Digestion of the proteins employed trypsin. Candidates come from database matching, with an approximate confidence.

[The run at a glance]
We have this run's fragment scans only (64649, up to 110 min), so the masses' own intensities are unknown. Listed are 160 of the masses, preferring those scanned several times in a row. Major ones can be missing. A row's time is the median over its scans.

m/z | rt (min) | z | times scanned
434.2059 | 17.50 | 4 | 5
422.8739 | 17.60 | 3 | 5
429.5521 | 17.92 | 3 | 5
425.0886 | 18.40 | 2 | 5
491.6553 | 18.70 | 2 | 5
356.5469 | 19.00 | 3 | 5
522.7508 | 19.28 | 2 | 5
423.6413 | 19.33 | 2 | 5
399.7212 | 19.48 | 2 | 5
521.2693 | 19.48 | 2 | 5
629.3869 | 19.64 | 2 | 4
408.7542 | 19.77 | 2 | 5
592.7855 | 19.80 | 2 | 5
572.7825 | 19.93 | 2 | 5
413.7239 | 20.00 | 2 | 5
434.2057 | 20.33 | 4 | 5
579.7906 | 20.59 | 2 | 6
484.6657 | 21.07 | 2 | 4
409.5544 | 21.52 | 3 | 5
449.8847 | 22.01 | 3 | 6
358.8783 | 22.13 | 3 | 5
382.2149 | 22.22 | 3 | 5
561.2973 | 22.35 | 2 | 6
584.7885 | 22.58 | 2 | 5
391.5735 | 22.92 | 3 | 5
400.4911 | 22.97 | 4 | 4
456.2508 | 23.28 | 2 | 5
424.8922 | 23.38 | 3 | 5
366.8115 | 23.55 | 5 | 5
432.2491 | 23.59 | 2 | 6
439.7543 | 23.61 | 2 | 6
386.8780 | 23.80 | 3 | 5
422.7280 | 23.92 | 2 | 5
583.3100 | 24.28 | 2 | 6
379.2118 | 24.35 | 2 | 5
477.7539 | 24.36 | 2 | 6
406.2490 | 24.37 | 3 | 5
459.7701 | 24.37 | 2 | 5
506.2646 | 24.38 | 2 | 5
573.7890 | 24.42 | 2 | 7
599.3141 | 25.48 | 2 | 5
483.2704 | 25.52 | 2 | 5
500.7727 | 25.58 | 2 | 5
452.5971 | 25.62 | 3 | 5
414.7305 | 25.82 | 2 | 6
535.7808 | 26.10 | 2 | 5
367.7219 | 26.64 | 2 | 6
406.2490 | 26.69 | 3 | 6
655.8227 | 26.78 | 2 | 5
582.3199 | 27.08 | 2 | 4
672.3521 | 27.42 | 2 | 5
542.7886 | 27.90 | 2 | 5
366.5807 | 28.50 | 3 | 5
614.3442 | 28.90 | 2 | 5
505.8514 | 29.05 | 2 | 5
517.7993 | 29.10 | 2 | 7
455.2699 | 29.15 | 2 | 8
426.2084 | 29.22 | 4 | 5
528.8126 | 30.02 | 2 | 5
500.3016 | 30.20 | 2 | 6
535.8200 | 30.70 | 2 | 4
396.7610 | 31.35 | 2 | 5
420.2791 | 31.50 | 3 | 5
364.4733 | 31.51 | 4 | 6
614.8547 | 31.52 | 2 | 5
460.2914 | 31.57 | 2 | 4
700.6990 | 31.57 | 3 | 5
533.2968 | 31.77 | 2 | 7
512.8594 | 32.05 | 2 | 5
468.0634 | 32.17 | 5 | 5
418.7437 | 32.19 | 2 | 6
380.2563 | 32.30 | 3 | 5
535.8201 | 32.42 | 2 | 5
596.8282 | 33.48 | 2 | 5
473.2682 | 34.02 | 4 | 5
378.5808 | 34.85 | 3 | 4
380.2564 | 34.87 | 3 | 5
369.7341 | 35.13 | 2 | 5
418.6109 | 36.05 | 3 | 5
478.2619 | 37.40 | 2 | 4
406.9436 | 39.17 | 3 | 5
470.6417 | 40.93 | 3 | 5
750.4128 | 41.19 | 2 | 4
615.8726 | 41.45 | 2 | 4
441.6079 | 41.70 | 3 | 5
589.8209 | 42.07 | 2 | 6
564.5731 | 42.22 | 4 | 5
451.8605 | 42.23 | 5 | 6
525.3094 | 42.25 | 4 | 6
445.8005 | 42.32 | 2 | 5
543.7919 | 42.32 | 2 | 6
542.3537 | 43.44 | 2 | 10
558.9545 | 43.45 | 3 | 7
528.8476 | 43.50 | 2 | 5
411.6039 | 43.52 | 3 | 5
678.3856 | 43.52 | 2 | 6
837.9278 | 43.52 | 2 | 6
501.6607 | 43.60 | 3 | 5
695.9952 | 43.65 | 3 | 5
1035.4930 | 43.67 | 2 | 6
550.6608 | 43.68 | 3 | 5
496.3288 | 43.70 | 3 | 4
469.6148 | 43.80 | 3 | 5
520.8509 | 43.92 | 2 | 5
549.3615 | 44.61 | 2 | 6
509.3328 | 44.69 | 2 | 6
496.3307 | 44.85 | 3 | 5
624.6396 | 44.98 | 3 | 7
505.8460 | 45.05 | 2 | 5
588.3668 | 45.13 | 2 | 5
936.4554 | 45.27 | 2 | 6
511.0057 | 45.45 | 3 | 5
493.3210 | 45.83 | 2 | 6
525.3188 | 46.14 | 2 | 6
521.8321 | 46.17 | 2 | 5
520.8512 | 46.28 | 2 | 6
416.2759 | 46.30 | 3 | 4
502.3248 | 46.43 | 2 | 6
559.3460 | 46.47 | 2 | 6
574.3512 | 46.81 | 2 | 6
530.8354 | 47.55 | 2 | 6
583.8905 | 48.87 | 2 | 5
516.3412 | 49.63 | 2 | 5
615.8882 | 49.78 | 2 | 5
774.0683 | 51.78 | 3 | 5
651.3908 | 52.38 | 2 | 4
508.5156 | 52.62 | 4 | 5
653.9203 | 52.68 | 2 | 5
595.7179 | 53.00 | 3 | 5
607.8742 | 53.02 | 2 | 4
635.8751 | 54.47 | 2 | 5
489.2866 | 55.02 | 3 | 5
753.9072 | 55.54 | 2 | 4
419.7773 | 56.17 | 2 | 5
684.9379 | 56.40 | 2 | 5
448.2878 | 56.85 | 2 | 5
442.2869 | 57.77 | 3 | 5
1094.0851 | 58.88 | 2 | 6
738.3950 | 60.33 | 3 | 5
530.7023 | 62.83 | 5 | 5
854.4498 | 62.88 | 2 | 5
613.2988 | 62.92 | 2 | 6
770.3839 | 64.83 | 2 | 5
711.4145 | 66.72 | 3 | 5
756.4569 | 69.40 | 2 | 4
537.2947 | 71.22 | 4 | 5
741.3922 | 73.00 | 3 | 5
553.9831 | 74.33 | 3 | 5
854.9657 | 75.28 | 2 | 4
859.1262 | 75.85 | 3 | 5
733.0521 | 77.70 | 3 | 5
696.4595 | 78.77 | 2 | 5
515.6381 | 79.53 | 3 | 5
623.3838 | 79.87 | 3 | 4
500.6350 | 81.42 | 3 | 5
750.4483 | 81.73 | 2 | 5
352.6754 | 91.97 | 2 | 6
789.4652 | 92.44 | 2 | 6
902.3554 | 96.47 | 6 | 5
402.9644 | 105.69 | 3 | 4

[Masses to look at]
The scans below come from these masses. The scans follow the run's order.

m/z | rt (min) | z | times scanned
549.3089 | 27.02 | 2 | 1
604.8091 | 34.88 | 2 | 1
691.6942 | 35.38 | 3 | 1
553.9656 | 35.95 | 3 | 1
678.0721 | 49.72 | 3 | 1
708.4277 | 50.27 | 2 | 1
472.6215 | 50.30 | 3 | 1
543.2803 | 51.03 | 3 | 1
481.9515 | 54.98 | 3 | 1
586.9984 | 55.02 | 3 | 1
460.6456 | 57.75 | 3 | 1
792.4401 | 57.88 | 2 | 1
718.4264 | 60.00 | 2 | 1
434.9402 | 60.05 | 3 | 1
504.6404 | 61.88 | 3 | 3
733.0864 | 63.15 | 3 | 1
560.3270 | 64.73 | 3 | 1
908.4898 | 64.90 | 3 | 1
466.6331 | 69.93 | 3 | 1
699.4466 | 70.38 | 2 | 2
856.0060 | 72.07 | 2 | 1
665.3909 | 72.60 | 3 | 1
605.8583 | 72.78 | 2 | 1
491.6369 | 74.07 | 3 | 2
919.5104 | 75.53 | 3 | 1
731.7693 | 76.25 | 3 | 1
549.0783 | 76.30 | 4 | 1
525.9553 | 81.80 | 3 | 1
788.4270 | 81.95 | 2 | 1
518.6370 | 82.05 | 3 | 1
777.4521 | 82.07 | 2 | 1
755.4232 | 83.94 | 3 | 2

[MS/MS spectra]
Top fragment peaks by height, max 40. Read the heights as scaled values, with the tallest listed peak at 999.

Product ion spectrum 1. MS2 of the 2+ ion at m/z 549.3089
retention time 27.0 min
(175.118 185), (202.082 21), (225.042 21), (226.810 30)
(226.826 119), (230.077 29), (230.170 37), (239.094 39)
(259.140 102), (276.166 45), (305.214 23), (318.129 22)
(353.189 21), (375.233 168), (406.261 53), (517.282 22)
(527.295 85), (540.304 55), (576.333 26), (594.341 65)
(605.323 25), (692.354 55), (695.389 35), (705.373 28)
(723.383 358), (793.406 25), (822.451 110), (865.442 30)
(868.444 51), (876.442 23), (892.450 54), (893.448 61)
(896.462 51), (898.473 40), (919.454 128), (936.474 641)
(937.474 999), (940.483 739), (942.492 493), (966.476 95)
Identified fragments:
mz,ion
175.118,y(1)
259.140,y(2)-NH3
276.166,y(2)
305.214,whole tag
318.129,internal STE
375.233,y(3)
406.261,b(1)
540.304,parent-H2O++
576.333,b(3)-H2O
594.341,b(3)
605.323,y(5)
692.354,y(6)
695.389,a(4)
705.373,b(4)-H2O
723.383,b(4)
822.451,b(5)
Possible sequences:
#1 (tmtpro)-TSTEVTR (confidence 99%)

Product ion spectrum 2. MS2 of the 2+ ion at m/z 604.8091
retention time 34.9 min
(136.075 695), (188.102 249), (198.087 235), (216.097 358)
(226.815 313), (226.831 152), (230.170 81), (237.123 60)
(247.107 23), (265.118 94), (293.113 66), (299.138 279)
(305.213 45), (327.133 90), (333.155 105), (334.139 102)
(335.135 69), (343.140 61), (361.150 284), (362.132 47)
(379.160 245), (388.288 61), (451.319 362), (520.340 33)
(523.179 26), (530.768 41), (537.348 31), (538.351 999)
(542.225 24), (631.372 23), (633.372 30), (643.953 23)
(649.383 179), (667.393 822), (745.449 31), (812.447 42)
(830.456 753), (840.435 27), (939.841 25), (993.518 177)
Identified fragments:
mz,ion
136.075,imm. Y
188.102,a(2)
198.087,b(2)-H2O
216.097,b(2)
237.123,internal TY-CO
247.107,internal TY-H2O
265.118,internal TY
293.113,internal YE
299.138,internal YY-CO
305.213,whole tag
327.133,internal YY
361.150,b(3)-H2O
362.132,b(3)-NH3
379.160,b(3)
451.319,y(1)
520.340,y(2)-H2O
538.351,y(2)
542.225,b(4)
649.383,y(3)-H2O
667.393,y(3)
812.447,y(4)-H2O
830.456,y(4)
993.518,y(5)
Possible sequences:
#1 NTYYESK(tmtpro) (confidence 99%)

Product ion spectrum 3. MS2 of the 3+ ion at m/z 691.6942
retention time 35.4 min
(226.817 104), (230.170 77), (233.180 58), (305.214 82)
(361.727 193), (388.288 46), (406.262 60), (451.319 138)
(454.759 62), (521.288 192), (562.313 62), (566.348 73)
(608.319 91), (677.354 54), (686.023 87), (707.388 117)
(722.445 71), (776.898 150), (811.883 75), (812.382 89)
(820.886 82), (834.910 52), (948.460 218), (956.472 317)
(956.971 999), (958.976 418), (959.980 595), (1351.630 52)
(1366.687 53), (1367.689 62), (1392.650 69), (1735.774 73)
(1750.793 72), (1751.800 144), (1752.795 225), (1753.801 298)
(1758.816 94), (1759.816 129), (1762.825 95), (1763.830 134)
Identified fragments:
mz,ion
305.214,whole tag
361.727,y(3)++
406.262,b(1)
451.319,y(1)
454.759,y(5)++
521.288,b(2)
566.348,y(2)
608.319,b(3)
686.023,parent-NH3+++
707.388,b(4)
722.445,y(3)
776.898,y(11)++
811.883,b(12)++
812.382,b(12)++ M+1
1351.630,b(10)
1366.687,y(9)
1367.689,y(9) M+1
Possible sequences:
#1 (tmtpro)-TDSVNTNEADRDK(tmtpro) (confidence 99%)

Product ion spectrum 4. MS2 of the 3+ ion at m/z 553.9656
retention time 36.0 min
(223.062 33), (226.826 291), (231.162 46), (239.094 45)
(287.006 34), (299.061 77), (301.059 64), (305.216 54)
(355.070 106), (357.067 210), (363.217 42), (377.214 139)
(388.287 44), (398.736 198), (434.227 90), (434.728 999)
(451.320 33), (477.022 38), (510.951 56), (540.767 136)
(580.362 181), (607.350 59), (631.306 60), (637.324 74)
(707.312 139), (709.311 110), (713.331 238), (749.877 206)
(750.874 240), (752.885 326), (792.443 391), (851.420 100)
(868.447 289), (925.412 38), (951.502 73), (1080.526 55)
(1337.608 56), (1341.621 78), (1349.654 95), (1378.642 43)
Identified fragments:
mz,ion
231.162,b(1)++
305.216,whole tag
377.214,b(3)++
434.728,b(4)++
540.767,b(6)++
580.362,y(2)
607.350,b(2)-NH3
792.443,y(4)
851.420,b(4)-NH3
868.447,b(4)
1080.526,b(6)
Possible sequences:
#1 (tmtpro)-RYEDPDK(tmtpro)E (confidence 98%)

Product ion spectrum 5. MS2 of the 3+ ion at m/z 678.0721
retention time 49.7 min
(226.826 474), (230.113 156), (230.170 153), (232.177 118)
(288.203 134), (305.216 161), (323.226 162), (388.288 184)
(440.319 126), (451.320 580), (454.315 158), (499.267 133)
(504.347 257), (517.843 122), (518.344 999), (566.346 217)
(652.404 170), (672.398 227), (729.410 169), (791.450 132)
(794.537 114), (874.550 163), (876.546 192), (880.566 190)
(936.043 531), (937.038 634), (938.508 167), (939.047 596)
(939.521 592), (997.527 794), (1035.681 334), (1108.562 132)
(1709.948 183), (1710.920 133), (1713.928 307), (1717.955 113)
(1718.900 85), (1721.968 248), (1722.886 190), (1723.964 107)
Identified fragments:
mz,ion
305.216,whole tag
451.320,y(1)
454.315,b(3)++
499.267,y(6)++
518.344,b(4)++
566.346,y(2)
652.404,b(7)++
672.398,parent-NH3+++
729.410,y(3)
791.450,b(9)++
794.537,b(2)
997.527,y(6)
1035.681,b(4)
1108.562,y(7)-NH3
Possible sequences:
#1 (tmtpro)-GK(tmtpro)LQPGNYDK(tmtpro) (confidence 99%)

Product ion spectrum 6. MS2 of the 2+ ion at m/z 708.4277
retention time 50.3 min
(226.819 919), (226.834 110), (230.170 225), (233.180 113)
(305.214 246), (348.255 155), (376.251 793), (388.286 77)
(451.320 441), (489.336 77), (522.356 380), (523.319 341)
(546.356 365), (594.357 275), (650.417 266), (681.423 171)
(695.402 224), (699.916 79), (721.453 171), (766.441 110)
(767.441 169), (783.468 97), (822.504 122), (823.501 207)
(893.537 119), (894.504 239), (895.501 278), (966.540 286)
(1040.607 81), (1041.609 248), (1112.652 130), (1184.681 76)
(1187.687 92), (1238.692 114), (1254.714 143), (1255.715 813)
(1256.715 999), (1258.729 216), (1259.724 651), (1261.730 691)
Identified fragments:
mz,ion
305.214,whole tag
348.255,a(1)
376.251,b(1)
451.320,y(1)
522.356,y(2)
523.319,b(2)
594.357,b(3)
650.417,y(3)
695.402,b(4)
699.916,parent-NH3++
721.453,y(4)
766.441,b(5)
822.504,y(5)
893.537,y(6)
894.504,b(6)
1040.607,y(7)
Possible sequences:
#1 (tmtpro)-AFATAQAK(tmtpro) (confidence 99%)

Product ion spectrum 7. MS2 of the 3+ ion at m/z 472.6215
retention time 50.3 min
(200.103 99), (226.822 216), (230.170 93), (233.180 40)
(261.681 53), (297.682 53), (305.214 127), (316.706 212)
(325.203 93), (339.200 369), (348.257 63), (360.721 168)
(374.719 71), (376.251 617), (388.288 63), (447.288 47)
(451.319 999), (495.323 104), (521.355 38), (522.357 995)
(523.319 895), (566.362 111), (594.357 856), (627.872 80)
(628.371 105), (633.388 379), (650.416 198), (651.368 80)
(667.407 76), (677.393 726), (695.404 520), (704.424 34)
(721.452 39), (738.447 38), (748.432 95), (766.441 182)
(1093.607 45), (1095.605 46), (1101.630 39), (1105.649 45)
The same neutral mass as scan 6, at another charge and at about the same time. The peaks in common include scan 6's b(2), b(3), b(4), b(5), y(1), y(2), y(3) and y(4).
Identified fragments:
mz,ion
200.103,internal AQ
261.681,y(2)++
305.214,whole tag
348.257,a(1)
376.251,b(1)
451.319,y(1)
495.323,a(2)
522.357,y(2)
523.319,b(2)
566.362,a(3)
594.357,b(3)
633.388,y(3)-NH3
650.416,y(3)
667.407,a(4)
677.393,b(4)-H2O
695.404,b(4)
704.424,y(4)-NH3
721.452,y(4)
738.447,a(5)
748.432,b(5)-H2O
766.441,b(5)
Possible sequences:
#1 (tmtpro)-AFATAQAK(tmtpro) (confidence 99%)

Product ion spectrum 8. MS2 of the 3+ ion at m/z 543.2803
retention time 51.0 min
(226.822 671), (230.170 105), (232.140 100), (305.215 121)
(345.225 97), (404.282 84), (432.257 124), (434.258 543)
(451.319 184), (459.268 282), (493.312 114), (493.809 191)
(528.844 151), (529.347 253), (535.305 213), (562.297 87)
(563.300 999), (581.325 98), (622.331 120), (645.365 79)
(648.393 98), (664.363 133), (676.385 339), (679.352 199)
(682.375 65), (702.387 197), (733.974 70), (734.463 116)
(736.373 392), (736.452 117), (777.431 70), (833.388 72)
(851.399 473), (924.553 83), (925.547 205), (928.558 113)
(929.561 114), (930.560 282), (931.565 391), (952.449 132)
Identified fragments:
mz,ion
305.215,whole tag
432.257,y(4)
434.258,b(1)
581.325,b(2)
645.365,y(7)
664.363,b(3)-H2O
682.375,b(3)
702.387,y(8)
Possible sequences:
#1 (tmtpro)-EFTEDGGGVTGVR (confidence 90%)

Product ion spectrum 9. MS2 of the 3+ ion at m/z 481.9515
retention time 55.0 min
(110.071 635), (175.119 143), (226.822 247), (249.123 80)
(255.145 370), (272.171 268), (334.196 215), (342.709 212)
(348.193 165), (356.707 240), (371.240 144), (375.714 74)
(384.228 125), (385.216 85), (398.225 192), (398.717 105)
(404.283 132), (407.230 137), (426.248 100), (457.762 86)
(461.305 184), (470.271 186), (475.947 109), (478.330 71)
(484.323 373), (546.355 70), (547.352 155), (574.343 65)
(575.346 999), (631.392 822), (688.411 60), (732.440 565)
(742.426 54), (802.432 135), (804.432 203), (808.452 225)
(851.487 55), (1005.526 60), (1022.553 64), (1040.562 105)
Identified fragments:
mz,ion
110.071,imm. H
175.119,y(1)
249.123,internal TF
255.145,y(2)-NH3
272.171,y(2)
348.193,b(4)-NH3++
356.707,b(4)++
371.240,y(3)
398.225,b(5)-H2O++
398.717,b(5)-NH3++
404.283,b(1)
407.230,b(5)++
426.248,y(7)-H2O++
461.305,b(2)
475.947,parent-H2O+++
484.323,y(4)
547.352,a(3)
575.346,b(3)
631.392,y(5)
732.440,y(6)
851.487,y(7)-H2O
1022.553,y(9)-H2O
1040.562,y(9)
Possible sequences:
#1 (tmtpro)-VGNHTFLVPR (confidence 99%)

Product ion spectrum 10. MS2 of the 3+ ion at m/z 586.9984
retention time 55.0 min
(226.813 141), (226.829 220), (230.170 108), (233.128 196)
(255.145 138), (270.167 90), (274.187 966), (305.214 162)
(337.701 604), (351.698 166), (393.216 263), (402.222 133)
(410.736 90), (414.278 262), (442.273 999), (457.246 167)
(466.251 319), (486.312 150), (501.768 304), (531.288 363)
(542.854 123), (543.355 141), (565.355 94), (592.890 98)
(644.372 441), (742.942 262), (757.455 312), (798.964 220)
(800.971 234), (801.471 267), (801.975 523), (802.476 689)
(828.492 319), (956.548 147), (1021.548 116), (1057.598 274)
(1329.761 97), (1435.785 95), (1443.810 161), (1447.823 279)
Identified fragments:
mz,ion
255.145,y(2)-NH3
270.167,b(2)++
305.214,whole tag
351.698,b(3)++
393.216,b(4)-H2O++
402.222,b(4)++
414.278,a(1)
442.273,b(1)
457.246,b(5)-H2O++
466.251,b(5)++
501.768,b(6)++
531.288,y(5)
644.372,y(6)
757.455,y(7)
828.492,y(8)
956.548,y(9)
1057.598,y(10)
Possible sequences:
#1 (tmtpro)-HPYTQALLSATPR (confidence 99%)

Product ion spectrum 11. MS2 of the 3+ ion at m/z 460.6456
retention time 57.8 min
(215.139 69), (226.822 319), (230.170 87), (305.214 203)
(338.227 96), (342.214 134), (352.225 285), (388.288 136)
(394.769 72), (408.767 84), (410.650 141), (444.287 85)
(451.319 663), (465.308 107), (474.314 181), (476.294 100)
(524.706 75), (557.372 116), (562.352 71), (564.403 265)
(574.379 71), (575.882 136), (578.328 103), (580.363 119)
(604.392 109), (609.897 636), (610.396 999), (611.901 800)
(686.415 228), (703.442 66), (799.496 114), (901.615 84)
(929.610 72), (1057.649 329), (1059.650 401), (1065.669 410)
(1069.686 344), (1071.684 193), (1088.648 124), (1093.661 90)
Identified fragments:
mz,ion
305.214,whole tag
352.225,b(4)++
408.767,b(5)++
451.319,y(1)
465.308,b(6)++
474.314,y(6)++
564.403,y(2)
686.415,b(4)-NH3
703.442,b(4)
799.496,b(5)-NH3
901.615,a(6)
929.610,b(6)
Possible sequences:
#1 K(tmtpro)AQALLK(tmtpro) (confidence 40%)
#2 (tmtpro)-KAQALLK(tmtpro) (confidence 15%)
The peaks do not settle the modification site.

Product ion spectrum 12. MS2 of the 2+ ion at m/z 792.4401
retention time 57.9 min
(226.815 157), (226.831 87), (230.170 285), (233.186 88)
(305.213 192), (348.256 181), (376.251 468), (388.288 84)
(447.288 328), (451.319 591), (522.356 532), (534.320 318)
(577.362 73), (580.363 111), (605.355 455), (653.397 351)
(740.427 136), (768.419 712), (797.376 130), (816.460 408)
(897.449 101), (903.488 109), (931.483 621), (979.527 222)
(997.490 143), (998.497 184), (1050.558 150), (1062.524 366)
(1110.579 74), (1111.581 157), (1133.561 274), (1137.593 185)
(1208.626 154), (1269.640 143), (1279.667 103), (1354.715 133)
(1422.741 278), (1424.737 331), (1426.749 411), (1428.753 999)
Identified fragments:
mz,ion
305.213,whole tag
348.256,a(1)
376.251,b(1)
447.288,b(2)
451.319,y(1)
522.356,y(2)
534.320,b(3)
577.362,a(4)
605.355,b(4)
653.397,y(3)
740.427,a(5)
768.419,b(5)
816.460,y(4)
903.488,a(6)
931.483,b(6)
979.527,y(5)
1050.558,y(6)
1062.524,b(7)
1133.561,b(8)
1137.593,y(7)
1208.626,y(8)
Possible sequences:
#1 (tmtpro)-AASAYYMAK(tmtpro) (confidence 99%)

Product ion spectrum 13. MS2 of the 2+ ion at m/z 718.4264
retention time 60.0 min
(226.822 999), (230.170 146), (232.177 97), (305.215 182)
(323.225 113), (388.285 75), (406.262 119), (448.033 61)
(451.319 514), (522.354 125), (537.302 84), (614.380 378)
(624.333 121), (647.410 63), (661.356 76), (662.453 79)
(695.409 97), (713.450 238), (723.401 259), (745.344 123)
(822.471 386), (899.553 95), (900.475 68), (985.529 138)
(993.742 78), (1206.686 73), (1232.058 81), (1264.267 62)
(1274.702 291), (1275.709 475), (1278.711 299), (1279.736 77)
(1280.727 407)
Identified fragments:
mz,ion
305.215,whole tag
406.262,b(1)
451.319,y(1)
537.302,b(2)
614.380,y(2)
624.333,b(3)
695.409,a(4)
713.450,y(3)
723.401,b(4)
822.471,b(5)
899.553,y(5)
985.529,b(6)
Possible sequences:
#1 (tmtpro)-TMSVVYK(tmtpro) (confidence 99%)

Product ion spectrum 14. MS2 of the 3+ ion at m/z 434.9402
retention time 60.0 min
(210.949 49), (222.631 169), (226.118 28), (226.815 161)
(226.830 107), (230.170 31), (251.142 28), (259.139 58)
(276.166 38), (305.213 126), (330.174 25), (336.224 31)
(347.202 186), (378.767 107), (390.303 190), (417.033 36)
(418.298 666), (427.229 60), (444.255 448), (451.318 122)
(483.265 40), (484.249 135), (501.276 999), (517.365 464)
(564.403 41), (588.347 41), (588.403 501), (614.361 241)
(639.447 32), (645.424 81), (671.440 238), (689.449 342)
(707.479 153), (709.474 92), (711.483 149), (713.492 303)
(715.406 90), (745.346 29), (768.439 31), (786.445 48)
Identified fragments:
mz,ion
222.631,y(4)++
226.118,internal GPA
251.142,y(5)++
259.139,y(2)-NH3
276.166,y(2)
305.213,whole tag
330.174,y(3)-NH3
347.202,y(3)
390.303,a(1)
418.298,b(1)
427.229,y(4)-NH3
444.255,y(4)
483.265,y(5)-H2O
484.249,y(5)-NH3
501.276,y(5)
517.365,b(2)
588.403,b(3)
614.361,y(6)
671.440,b(4)-H2O
689.449,b(4)
715.406,y(7)
768.439,y(8)-H2O
786.445,y(8)
Possible sequences:
#1 (tmtpro)-IVATIGPATR (confidence 99%)

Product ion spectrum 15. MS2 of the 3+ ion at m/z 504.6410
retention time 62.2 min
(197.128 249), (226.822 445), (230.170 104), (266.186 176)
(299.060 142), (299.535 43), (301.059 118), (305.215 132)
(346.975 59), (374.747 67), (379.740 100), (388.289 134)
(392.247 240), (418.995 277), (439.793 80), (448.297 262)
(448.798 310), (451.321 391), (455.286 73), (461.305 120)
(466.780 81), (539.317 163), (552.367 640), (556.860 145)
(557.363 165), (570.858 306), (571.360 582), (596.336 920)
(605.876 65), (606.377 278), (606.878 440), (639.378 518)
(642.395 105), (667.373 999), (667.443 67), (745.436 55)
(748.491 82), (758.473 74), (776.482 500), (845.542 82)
Identified fragments:
mz,ion
305.215,whole tag
374.747,y(4)++
392.247,b(1)
451.321,y(1)
539.317,b(2)
552.367,y(2)
596.336,b(3)
639.378,a(4)
667.373,b(4)
748.491,y(4)
845.542,y(5)
Possible sequences:
#1 (tmtpro)-SFGAPT(-h2o)ITK(tmtpro) (confidence 85%)

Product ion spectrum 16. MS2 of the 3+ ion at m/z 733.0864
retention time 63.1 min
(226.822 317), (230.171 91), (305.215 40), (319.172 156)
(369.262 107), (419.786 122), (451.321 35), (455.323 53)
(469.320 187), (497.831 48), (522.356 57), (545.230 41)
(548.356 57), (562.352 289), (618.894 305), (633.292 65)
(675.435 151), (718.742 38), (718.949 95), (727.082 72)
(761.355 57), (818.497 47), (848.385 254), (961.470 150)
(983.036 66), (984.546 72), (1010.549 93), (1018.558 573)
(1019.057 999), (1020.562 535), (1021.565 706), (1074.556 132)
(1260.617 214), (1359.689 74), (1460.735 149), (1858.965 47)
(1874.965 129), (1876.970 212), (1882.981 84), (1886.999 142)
Identified fragments:
mz,ion
305.215,whole tag
319.172,y(3)
369.262,b(1)++
419.786,b(2)++
469.320,b(3)++
497.831,b(4)++
545.230,y(5)-NH3
562.352,b(5)++
618.894,b(6)++
633.292,y(6)
675.435,b(7)++
718.949,b(8)++
727.082,parent-H2O+++
761.355,y(7)
818.497,b(10)++
848.385,y(8)
961.470,y(9)
1074.556,y(10)
1260.617,y(12)
1359.689,y(13)
1460.735,y(14)
Possible sequences:
#1 (tmtpro)-K(tmtpro)TVGELLSQANEGSR (confidence 99%)

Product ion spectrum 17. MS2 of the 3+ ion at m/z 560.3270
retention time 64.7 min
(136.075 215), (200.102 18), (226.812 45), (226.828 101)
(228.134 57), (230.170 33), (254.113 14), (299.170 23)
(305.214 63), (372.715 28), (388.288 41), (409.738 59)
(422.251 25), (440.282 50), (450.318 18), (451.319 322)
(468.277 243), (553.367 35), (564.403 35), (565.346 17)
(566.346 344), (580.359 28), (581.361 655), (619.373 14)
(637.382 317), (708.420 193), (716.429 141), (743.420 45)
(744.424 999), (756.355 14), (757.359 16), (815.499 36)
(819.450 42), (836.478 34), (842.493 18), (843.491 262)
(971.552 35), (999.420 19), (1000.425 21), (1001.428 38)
Identified fragments:
mz,ion
136.075,imm. Y
200.102,internal QA
228.134,internal VQ
299.170,internal VQA
305.214,whole tag
409.738,y(5)-H2O++
440.282,a(1)
451.319,y(1)
468.277,b(1)
553.367,a(2)
566.346,y(2)
581.361,b(2)
619.373,y(3)-H2O
637.382,y(3)
708.420,y(4)
716.429,a(3)
744.424,b(3)
815.499,a(4)
819.450,y(5)-NH3
836.478,y(5)
843.491,b(4)
971.552,b(5)
Possible sequences:
#1 (tmtpro)-YLYVQAADK(tmtpro) (confidence 99%)

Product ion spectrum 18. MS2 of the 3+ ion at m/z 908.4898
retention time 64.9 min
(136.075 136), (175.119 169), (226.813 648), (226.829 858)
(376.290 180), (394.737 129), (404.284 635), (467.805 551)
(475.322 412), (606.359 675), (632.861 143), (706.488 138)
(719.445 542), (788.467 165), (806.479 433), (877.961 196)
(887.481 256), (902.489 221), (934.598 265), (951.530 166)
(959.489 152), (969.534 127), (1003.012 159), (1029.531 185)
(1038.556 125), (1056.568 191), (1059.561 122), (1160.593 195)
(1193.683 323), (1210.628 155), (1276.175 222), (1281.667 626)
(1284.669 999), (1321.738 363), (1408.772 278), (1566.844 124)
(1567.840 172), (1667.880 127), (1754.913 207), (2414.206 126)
Identified fragments:
mz,ion
136.075,imm. Y
175.119,y(1)
376.290,a(1)
404.284,b(1)
467.805,y(5)++
475.322,b(2)
606.359,b(3)
632.861,y(9)++
706.488,y(3)
719.445,b(4)
788.467,b(5)-H2O
806.479,b(5)
877.961,y(15)++
902.489,parent-H2O+++
934.598,y(5)
951.530,b(6)-H2O
959.489,y(16)++
969.534,b(6)
1003.012,y(17)++
1038.556,b(7)-H2O
1056.568,b(7)
1059.561,y(18)++
1160.593,y(20)++
1193.683,y(8)
1321.738,y(10)
1408.772,y(11)
1566.844,y(13)
1567.840,y(13) M+1
1667.880,y(14)
1754.913,y(15)
Possible sequences:
#1 (tmtpro)-VAMLSYSTGTSGAGSDVEK(tmtpro)VR (confidence 99%)

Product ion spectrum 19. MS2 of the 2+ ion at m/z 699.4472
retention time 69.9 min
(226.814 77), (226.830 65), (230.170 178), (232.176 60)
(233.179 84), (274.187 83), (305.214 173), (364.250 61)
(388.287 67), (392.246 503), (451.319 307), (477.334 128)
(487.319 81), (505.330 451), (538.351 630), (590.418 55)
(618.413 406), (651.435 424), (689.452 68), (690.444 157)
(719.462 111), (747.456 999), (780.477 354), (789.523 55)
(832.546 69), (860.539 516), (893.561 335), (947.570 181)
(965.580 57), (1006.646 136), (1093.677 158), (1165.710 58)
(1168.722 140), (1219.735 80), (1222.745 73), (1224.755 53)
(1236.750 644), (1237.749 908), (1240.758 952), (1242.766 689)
Identified fragments:
mz,ion
305.214,whole tag
364.250,a(1)
392.246,b(1)
451.319,y(1)
477.334,a(2)
487.319,b(2)-H2O
505.330,b(2)
538.351,y(2)
590.418,a(3)
618.413,b(3)
651.435,y(3)
690.444,parent-H2O++
719.462,a(4)
747.456,b(4)
780.477,y(4)
832.546,a(5)
860.539,b(5)
893.561,y(5)
947.570,b(6)
1006.646,y(6)
Possible sequences:
#1 (tmtpro)-SILEISK(tmtpro) (confidence 85%)
#2 (tmtpro)-SILELSK(tmtpro) (confidence 10%)
I/L variants: identical fragment masses.

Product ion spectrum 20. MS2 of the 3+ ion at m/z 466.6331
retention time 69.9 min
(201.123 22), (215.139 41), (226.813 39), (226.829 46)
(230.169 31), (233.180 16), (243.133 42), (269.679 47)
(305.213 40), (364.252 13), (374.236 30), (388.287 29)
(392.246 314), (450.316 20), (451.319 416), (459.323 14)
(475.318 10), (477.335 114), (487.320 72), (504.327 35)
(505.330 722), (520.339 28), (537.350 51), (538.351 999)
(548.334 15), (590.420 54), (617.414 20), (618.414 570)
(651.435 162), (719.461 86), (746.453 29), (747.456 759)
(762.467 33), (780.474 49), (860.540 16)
Same neutral mass as scan 19, at another charge and at about the same time. The peaks in common include that scan's b(2), b(3), b(4), b(5), y(1), y(2), y(3) and y(4).
Identified fragments:
mz,ion
201.123,internal IS
215.139,internal LE-CO
243.133,internal LE
269.679,y(2)++
305.213,whole tag
364.252,a(1)
392.246,b(1)
451.319,y(1)
477.335,a(2)
487.320,b(2)-H2O
505.330,b(2)
520.339,y(2)-H2O
538.351,y(2)
590.420,a(3)
618.414,b(3)
651.435,y(3)
719.461,a(4)
747.456,b(4)
762.467,y(4)-H2O
780.474,y(4)
860.540,b(5)
Possible sequences:
#1 (tmtpro)-SILEISK(tmtpro) (confidence 85%)
#2 (tmtpro)-SILELSK(tmtpro) (confidence 10%)
I/L variants: identical fragment masses.

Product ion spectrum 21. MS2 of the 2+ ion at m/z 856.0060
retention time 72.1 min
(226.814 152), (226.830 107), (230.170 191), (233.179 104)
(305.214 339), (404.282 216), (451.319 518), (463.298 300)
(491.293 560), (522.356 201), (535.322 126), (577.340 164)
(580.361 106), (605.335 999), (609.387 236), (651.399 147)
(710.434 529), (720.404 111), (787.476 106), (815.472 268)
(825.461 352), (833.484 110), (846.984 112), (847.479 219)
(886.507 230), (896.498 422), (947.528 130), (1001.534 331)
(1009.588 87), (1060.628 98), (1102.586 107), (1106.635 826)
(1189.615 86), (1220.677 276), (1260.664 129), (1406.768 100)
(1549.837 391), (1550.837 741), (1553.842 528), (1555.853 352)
Identified fragments:
mz,ion
305.214,whole tag
404.282,b(1)
451.319,y(1)
535.322,b(2)
580.361,y(2)
651.399,y(3)
720.404,b(4)
815.472,b(5)-H2O
833.484,b(5)
947.528,b(6)
Possible sequences:
#1 (tmtpro)-VMANLNIAEK(tmtpro) (confidence 99%)
Likely interfering peptide: (tmtpro)-WNPLADTSAK(tmtpro), charge 2, m/z 855.98; its peaks: y(2) 522.356, b(2) 605.335, y(3) 609.387, y(4) 710.434, y(5) 825.461, b(5) 886.507, y(6) 896.498, b(6) 1001.534, y(7) 1009.588, b(7) 1102.586, y(8) 1106.635, b(8) 1189.615, y(9) 1220.677

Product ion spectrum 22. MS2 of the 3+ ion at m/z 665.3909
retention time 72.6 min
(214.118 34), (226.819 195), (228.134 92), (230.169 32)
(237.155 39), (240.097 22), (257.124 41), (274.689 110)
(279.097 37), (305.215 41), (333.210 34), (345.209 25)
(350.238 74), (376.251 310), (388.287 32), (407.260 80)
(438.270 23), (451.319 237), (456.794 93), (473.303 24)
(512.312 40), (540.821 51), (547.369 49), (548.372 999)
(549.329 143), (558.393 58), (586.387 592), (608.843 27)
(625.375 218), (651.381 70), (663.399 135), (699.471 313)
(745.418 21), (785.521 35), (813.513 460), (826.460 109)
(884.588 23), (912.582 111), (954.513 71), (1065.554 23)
Identified fragments:
mz,ion
214.118,internal NV
228.134,internal LN
257.124,internal QGA
274.689,y(2)++
279.097,internal YD
305.215,whole tag
376.251,b(1)
438.270,internal PLLN
451.319,y(1)
473.303,b(2)
548.372,y(2)
558.393,a(3)
586.387,b(3)
663.399,y(3)
699.471,b(4)
785.521,a(5)
813.513,b(5)
826.460,y(4)
884.588,a(6)
912.582,b(6)
954.513,y(6)
1065.554,y(7)-NH3
Possible sequences:
#1 (tmtpro)-APLLNVQGAYDPK(tmtpro) (confidence 99%)

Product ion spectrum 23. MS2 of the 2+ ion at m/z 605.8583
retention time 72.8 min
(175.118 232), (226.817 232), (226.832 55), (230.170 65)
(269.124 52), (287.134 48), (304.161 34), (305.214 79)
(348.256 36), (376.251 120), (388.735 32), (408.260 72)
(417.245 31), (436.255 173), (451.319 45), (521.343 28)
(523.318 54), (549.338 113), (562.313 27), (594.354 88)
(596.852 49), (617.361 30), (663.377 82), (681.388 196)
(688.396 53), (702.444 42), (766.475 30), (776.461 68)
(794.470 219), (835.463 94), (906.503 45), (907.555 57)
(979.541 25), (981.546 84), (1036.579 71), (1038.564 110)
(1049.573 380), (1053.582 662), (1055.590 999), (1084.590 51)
Identified fragments:
mz,ion
175.118,y(1)
287.134,y(2)-NH3
304.161,y(2)
305.214,whole tag
348.256,a(1)
376.251,b(1)
417.245,y(3)
523.318,b(2)
594.354,b(3)
596.852,parent-H2O++
617.361,y(5)
663.377,b(4)-H2O
681.388,b(4)
688.396,y(6)
766.475,a(5)
776.461,b(5)-H2O
794.470,b(5)
835.463,y(7)
907.555,b(6)
Possible sequences:
#1 (tmtpro)-AFASLIER (confidence 99%)

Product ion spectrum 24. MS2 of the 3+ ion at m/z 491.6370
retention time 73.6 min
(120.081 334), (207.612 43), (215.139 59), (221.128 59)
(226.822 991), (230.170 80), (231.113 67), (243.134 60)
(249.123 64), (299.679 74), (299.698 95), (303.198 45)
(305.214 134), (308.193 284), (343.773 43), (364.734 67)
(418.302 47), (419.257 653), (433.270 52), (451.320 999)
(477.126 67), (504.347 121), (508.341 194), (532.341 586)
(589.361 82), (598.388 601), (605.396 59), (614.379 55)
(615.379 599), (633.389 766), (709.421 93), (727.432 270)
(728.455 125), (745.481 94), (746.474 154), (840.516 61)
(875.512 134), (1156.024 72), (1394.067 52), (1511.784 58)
Identified fragments:
mz,ion
120.081,imm. F
215.139,internal LT
243.134,internal IE
299.698,y(2)++
305.214,whole tag
419.257,b(1)
451.320,y(1)
504.347,a(2)
532.341,b(2)
598.388,y(2)
605.396,a(3)
615.379,b(3)-H2O
633.389,b(3)
709.421,y(3)-H2O
727.432,y(3)
746.474,b(4)
840.516,y(4)
875.512,b(5)
Possible sequences:
#1 (tmtpro)-NLTIEFK(tmtpro) (confidence 99%)

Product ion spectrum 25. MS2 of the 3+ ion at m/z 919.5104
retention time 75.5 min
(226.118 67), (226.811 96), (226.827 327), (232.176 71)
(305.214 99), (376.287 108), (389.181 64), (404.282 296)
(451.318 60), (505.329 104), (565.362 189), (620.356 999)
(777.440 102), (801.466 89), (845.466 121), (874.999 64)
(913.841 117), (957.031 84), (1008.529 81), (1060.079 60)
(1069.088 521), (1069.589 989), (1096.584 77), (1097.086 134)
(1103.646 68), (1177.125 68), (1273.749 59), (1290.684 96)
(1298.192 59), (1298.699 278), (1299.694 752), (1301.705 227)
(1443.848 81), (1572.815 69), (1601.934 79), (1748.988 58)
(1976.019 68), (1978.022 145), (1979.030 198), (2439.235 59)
Identified fragments:
mz,ion
226.118,internal PQ
305.214,whole tag
376.287,a(1)
389.181,internal PQY
404.282,b(1)
451.318,y(1)
505.329,b(2)
565.362,y(2)
620.356,b(3)
777.440,y(4)
801.466,y(13)++
845.466,b(5)
874.999,y(14)++
913.841,parent-NH3+++
1008.529,b(6)
1060.079,y(17)-H2O++
1069.088,y(17)++
1069.589,y(17)++ M+1
1096.584,b(18)++
1097.086,b(18)++ M+1
1103.646,y(7)
1177.125,y(19)++
1273.749,y(9)
1443.848,y(11)
1601.934,y(13)
1748.988,y(14)
Possible sequences:
#1 (tmtpro)-VTDPQYFGTGLGIAVRPDNK(tmtpro) (confidence 99%)

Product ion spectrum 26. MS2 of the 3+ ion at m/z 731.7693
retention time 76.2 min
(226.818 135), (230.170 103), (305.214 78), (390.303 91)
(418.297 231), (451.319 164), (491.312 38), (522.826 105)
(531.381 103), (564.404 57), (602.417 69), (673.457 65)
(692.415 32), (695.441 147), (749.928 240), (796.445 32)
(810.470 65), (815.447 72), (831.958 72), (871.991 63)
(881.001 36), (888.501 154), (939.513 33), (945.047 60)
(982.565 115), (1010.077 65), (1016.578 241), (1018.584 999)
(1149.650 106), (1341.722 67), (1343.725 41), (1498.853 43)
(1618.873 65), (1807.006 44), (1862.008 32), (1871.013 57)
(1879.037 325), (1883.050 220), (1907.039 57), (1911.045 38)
Identified fragments:
mz,ion
305.214,whole tag
390.303,a(1)
418.297,b(1)
451.319,y(1)
522.826,b(7)++
531.381,b(2)
564.404,y(2)
602.417,b(3)
673.457,b(4)
692.415,b(10)++
695.441,y(3)
749.928,b(11)++
796.445,y(11)++
810.470,y(4)
815.447,b(12)++
831.958,y(12)++
871.991,b(13)++
888.501,y(13)++
939.513,y(5)
1149.650,y(7)
1498.853,b(11)
Possible sequences:
#1 (tmtpro)-IIAATNRPLEDMIK(tmtpro) (confidence 99%)

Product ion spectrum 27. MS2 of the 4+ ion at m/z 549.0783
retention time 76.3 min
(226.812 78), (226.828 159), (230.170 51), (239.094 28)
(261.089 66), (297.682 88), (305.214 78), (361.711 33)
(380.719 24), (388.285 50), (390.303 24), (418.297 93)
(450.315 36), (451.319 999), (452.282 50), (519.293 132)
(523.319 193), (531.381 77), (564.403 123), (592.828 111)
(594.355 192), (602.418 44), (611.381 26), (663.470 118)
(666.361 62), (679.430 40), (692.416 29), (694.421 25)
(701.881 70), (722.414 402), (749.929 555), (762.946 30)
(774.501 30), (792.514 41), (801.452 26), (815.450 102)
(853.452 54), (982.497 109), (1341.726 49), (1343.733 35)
Same neutral mass as scan 26, in a different charge state and at about the same time. Recurring here: that scan's b(1), b(2), b(3), b(10)++, b(11)++, b(12)++, y(1) and y(2).
Identified fragments:
mz,ion
305.214,whole tag
390.303,a(1)
418.297,b(1)
451.319,y(1)
531.381,b(2)
564.403,y(2)
602.418,b(3)
692.416,b(10)++
701.881,y(9)-NH3++
749.929,b(11)++
774.501,b(5)
815.450,b(12)++
Possible sequences:
#1 (tmtpro)-IIAATNRPLEDMIK(tmtpro) (confidence 99%)

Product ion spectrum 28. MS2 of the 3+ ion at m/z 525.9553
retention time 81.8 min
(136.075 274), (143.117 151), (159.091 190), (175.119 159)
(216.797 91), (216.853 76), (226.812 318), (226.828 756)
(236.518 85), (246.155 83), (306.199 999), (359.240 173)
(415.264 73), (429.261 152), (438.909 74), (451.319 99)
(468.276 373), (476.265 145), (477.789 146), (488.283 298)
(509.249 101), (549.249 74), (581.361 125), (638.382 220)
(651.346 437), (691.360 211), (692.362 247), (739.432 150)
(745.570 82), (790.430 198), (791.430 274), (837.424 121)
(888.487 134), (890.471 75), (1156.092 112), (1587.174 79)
Identified fragments:
mz,ion
136.075,imm. Y
159.091,imm. W
175.119,y(1)
246.155,y(2)
359.240,y(3)
468.276,b(1)
488.283,y(4)
581.361,b(2)
638.382,b(3)
651.346,y(5)
739.432,b(4)
837.424,y(6)
Possible sequences:
#1 (tmtpro)-YLGTWYEIAR (confidence 99%)

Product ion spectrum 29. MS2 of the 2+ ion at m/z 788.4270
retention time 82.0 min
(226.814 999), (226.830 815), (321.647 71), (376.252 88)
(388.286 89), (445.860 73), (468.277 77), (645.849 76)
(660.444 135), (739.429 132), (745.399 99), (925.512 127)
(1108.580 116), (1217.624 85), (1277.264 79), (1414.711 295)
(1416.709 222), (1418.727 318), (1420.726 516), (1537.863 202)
Identified fragments:
mz,ion
468.277,b(1)
739.429,b(4)
925.512,b(5)
1108.580,y(9)
1217.624,b(7)
Possible sequences:
#1 (tmtpro)-YLGTWYEIAR (confidence 90%)

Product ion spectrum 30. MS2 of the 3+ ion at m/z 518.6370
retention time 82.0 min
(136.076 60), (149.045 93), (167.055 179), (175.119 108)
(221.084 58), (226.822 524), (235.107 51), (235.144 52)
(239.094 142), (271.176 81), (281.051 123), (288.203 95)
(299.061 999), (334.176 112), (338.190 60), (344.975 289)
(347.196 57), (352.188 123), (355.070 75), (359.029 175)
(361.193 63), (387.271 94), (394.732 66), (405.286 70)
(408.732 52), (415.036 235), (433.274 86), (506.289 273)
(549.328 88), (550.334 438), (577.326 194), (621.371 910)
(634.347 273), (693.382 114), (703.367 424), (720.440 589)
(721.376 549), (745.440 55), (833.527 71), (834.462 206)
Identified fragments:
mz,ion
136.076,imm. Y
175.119,y(1)
235.107,internal AY
271.176,y(2)-NH3
288.203,y(2)
334.176,internal VAY
387.271,y(3)
506.289,b(3)
549.328,a(4)
550.334,y(4)
577.326,b(4)
621.371,y(5)
634.347,b(5)
693.382,a(6)
703.367,b(6)-H2O
720.440,y(6)
721.376,b(6)
833.527,y(7)
834.462,b(7)
Possible sequences:
#1 (tmtpro)-GSGAGSLVAYVLR (confidence 99%)

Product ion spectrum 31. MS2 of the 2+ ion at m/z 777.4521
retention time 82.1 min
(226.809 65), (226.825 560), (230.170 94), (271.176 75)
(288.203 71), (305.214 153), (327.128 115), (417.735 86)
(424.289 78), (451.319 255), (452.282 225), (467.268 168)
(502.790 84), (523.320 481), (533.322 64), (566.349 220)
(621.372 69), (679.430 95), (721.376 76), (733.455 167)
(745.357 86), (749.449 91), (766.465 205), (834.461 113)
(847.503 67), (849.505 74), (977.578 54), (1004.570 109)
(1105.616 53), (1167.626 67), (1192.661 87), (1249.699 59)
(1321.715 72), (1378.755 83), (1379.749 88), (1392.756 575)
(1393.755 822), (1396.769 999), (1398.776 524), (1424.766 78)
The same neutral mass as scan 30, in a different charge state and at about the same time. Shared peaks include that scan's b(6), b(7), y(2) and y(5).
Identified fragments:
mz,ion
271.176,y(2)-NH3
288.203,y(2)
305.214,whole tag
621.372,y(5)
721.376,b(6)
834.461,b(7)
977.578,y(9)
1004.570,b(9)
1105.616,y(11)
1167.626,b(10)
1192.661,y(12)
Possible sequences:
#1 (tmtpro)-GSGAGSLVAYVLR (confidence 90%)

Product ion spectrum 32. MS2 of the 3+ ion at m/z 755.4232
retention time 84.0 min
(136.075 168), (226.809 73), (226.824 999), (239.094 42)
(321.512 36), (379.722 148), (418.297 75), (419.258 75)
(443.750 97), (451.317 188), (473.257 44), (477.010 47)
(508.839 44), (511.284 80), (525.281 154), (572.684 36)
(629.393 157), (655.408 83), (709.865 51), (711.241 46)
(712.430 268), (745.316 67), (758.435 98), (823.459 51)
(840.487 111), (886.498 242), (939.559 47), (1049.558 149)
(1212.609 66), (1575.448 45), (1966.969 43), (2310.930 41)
Identified fragments:
mz,ion
136.075,imm. Y
419.258,b(1)
451.317,y(1)
629.393,b(3)
655.408,y(3)
712.430,y(4)
758.435,b(4)
823.459,y(5)-NH3
840.487,y(5)
886.498,b(5)
939.559,y(6)
1049.558,b(6)
1212.609,b(7)
Possible sequences:
#1 (tmtpro)-NPLEQYYLVQGGFK(tmtpro) (confidence 99%)

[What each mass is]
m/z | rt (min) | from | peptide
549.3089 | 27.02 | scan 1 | (tmtpro)-TSTEVTR
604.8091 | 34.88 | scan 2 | NTYYESK(tmtpro)
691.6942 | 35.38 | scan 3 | (tmtpro)-TDSVNTNEADRDK(tmtpro)
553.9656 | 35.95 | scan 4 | (tmtpro)-RYEDPDK(tmtpro)E
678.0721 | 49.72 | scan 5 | (tmtpro)-GK(tmtpro)LQPGNYDK(tmtpro)
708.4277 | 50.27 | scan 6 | (tmtpro)-AFATAQAK(tmtpro)
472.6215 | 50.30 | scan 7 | (tmtpro)-AFATAQAK(tmtpro)
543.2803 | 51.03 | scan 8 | (tmtpro)-EFTEDGGGVTGVR
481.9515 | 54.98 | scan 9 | (tmtpro)-VGNHTFLVPR
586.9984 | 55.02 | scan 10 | (tmtpro)-HPYTQALLSATPR
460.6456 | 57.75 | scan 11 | K(tmtpro)AQALLK(tmtpro) (only a guess)
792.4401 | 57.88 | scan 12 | (tmtpro)-AASAYYMAK(tmtpro)
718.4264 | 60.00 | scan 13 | (tmtpro)-TMSVVYK(tmtpro)
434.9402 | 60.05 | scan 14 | (tmtpro)-IVATIGPATR
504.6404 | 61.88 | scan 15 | (tmtpro)-SFGAPT(-h2o)ITK(tmtpro)
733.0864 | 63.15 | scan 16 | (tmtpro)-K(tmtpro)TVGELLSQANEGSR
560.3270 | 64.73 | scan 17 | (tmtpro)-YLYVQAADK(tmtpro)
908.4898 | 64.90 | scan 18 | (tmtpro)-VAMLSYSTGTSGAGSDVEK(tmtpro)VR
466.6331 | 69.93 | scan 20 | (tmtpro)-SILEISK(tmtpro)
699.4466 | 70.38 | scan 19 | (tmtpro)-SILEISK(tmtpro)
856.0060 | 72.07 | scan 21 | (tmtpro)-VMANLNIAEK(tmtpro)
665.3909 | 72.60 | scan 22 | (tmtpro)-APLLNVQGAYDPK(tmtpro)
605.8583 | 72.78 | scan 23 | (tmtpro)-AFASLIER
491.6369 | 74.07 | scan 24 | (tmtpro)-NLTIEFK(tmtpro)
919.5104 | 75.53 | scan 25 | (tmtpro)-VTDPQYFGTGLGIAVRPDNK(tmtpro)
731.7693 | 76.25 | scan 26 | (tmtpro)-IIAATNRPLEDMIK(tmtpro)
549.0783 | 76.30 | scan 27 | (tmtpro)-IIAATNRPLEDMIK(tmtpro)
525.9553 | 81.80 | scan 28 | (tmtpro)-YLGTWYEIAR
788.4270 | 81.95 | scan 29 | (tmtpro)-YLGTWYEIAR
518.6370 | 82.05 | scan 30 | (tmtpro)-GSGAGSLVAYVLR
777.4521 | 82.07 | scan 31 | (tmtpro)-GSGAGSLVAYVLR
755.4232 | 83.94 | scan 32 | (tmtpro)-NPLEQYYLVQGGFK(tmtpro)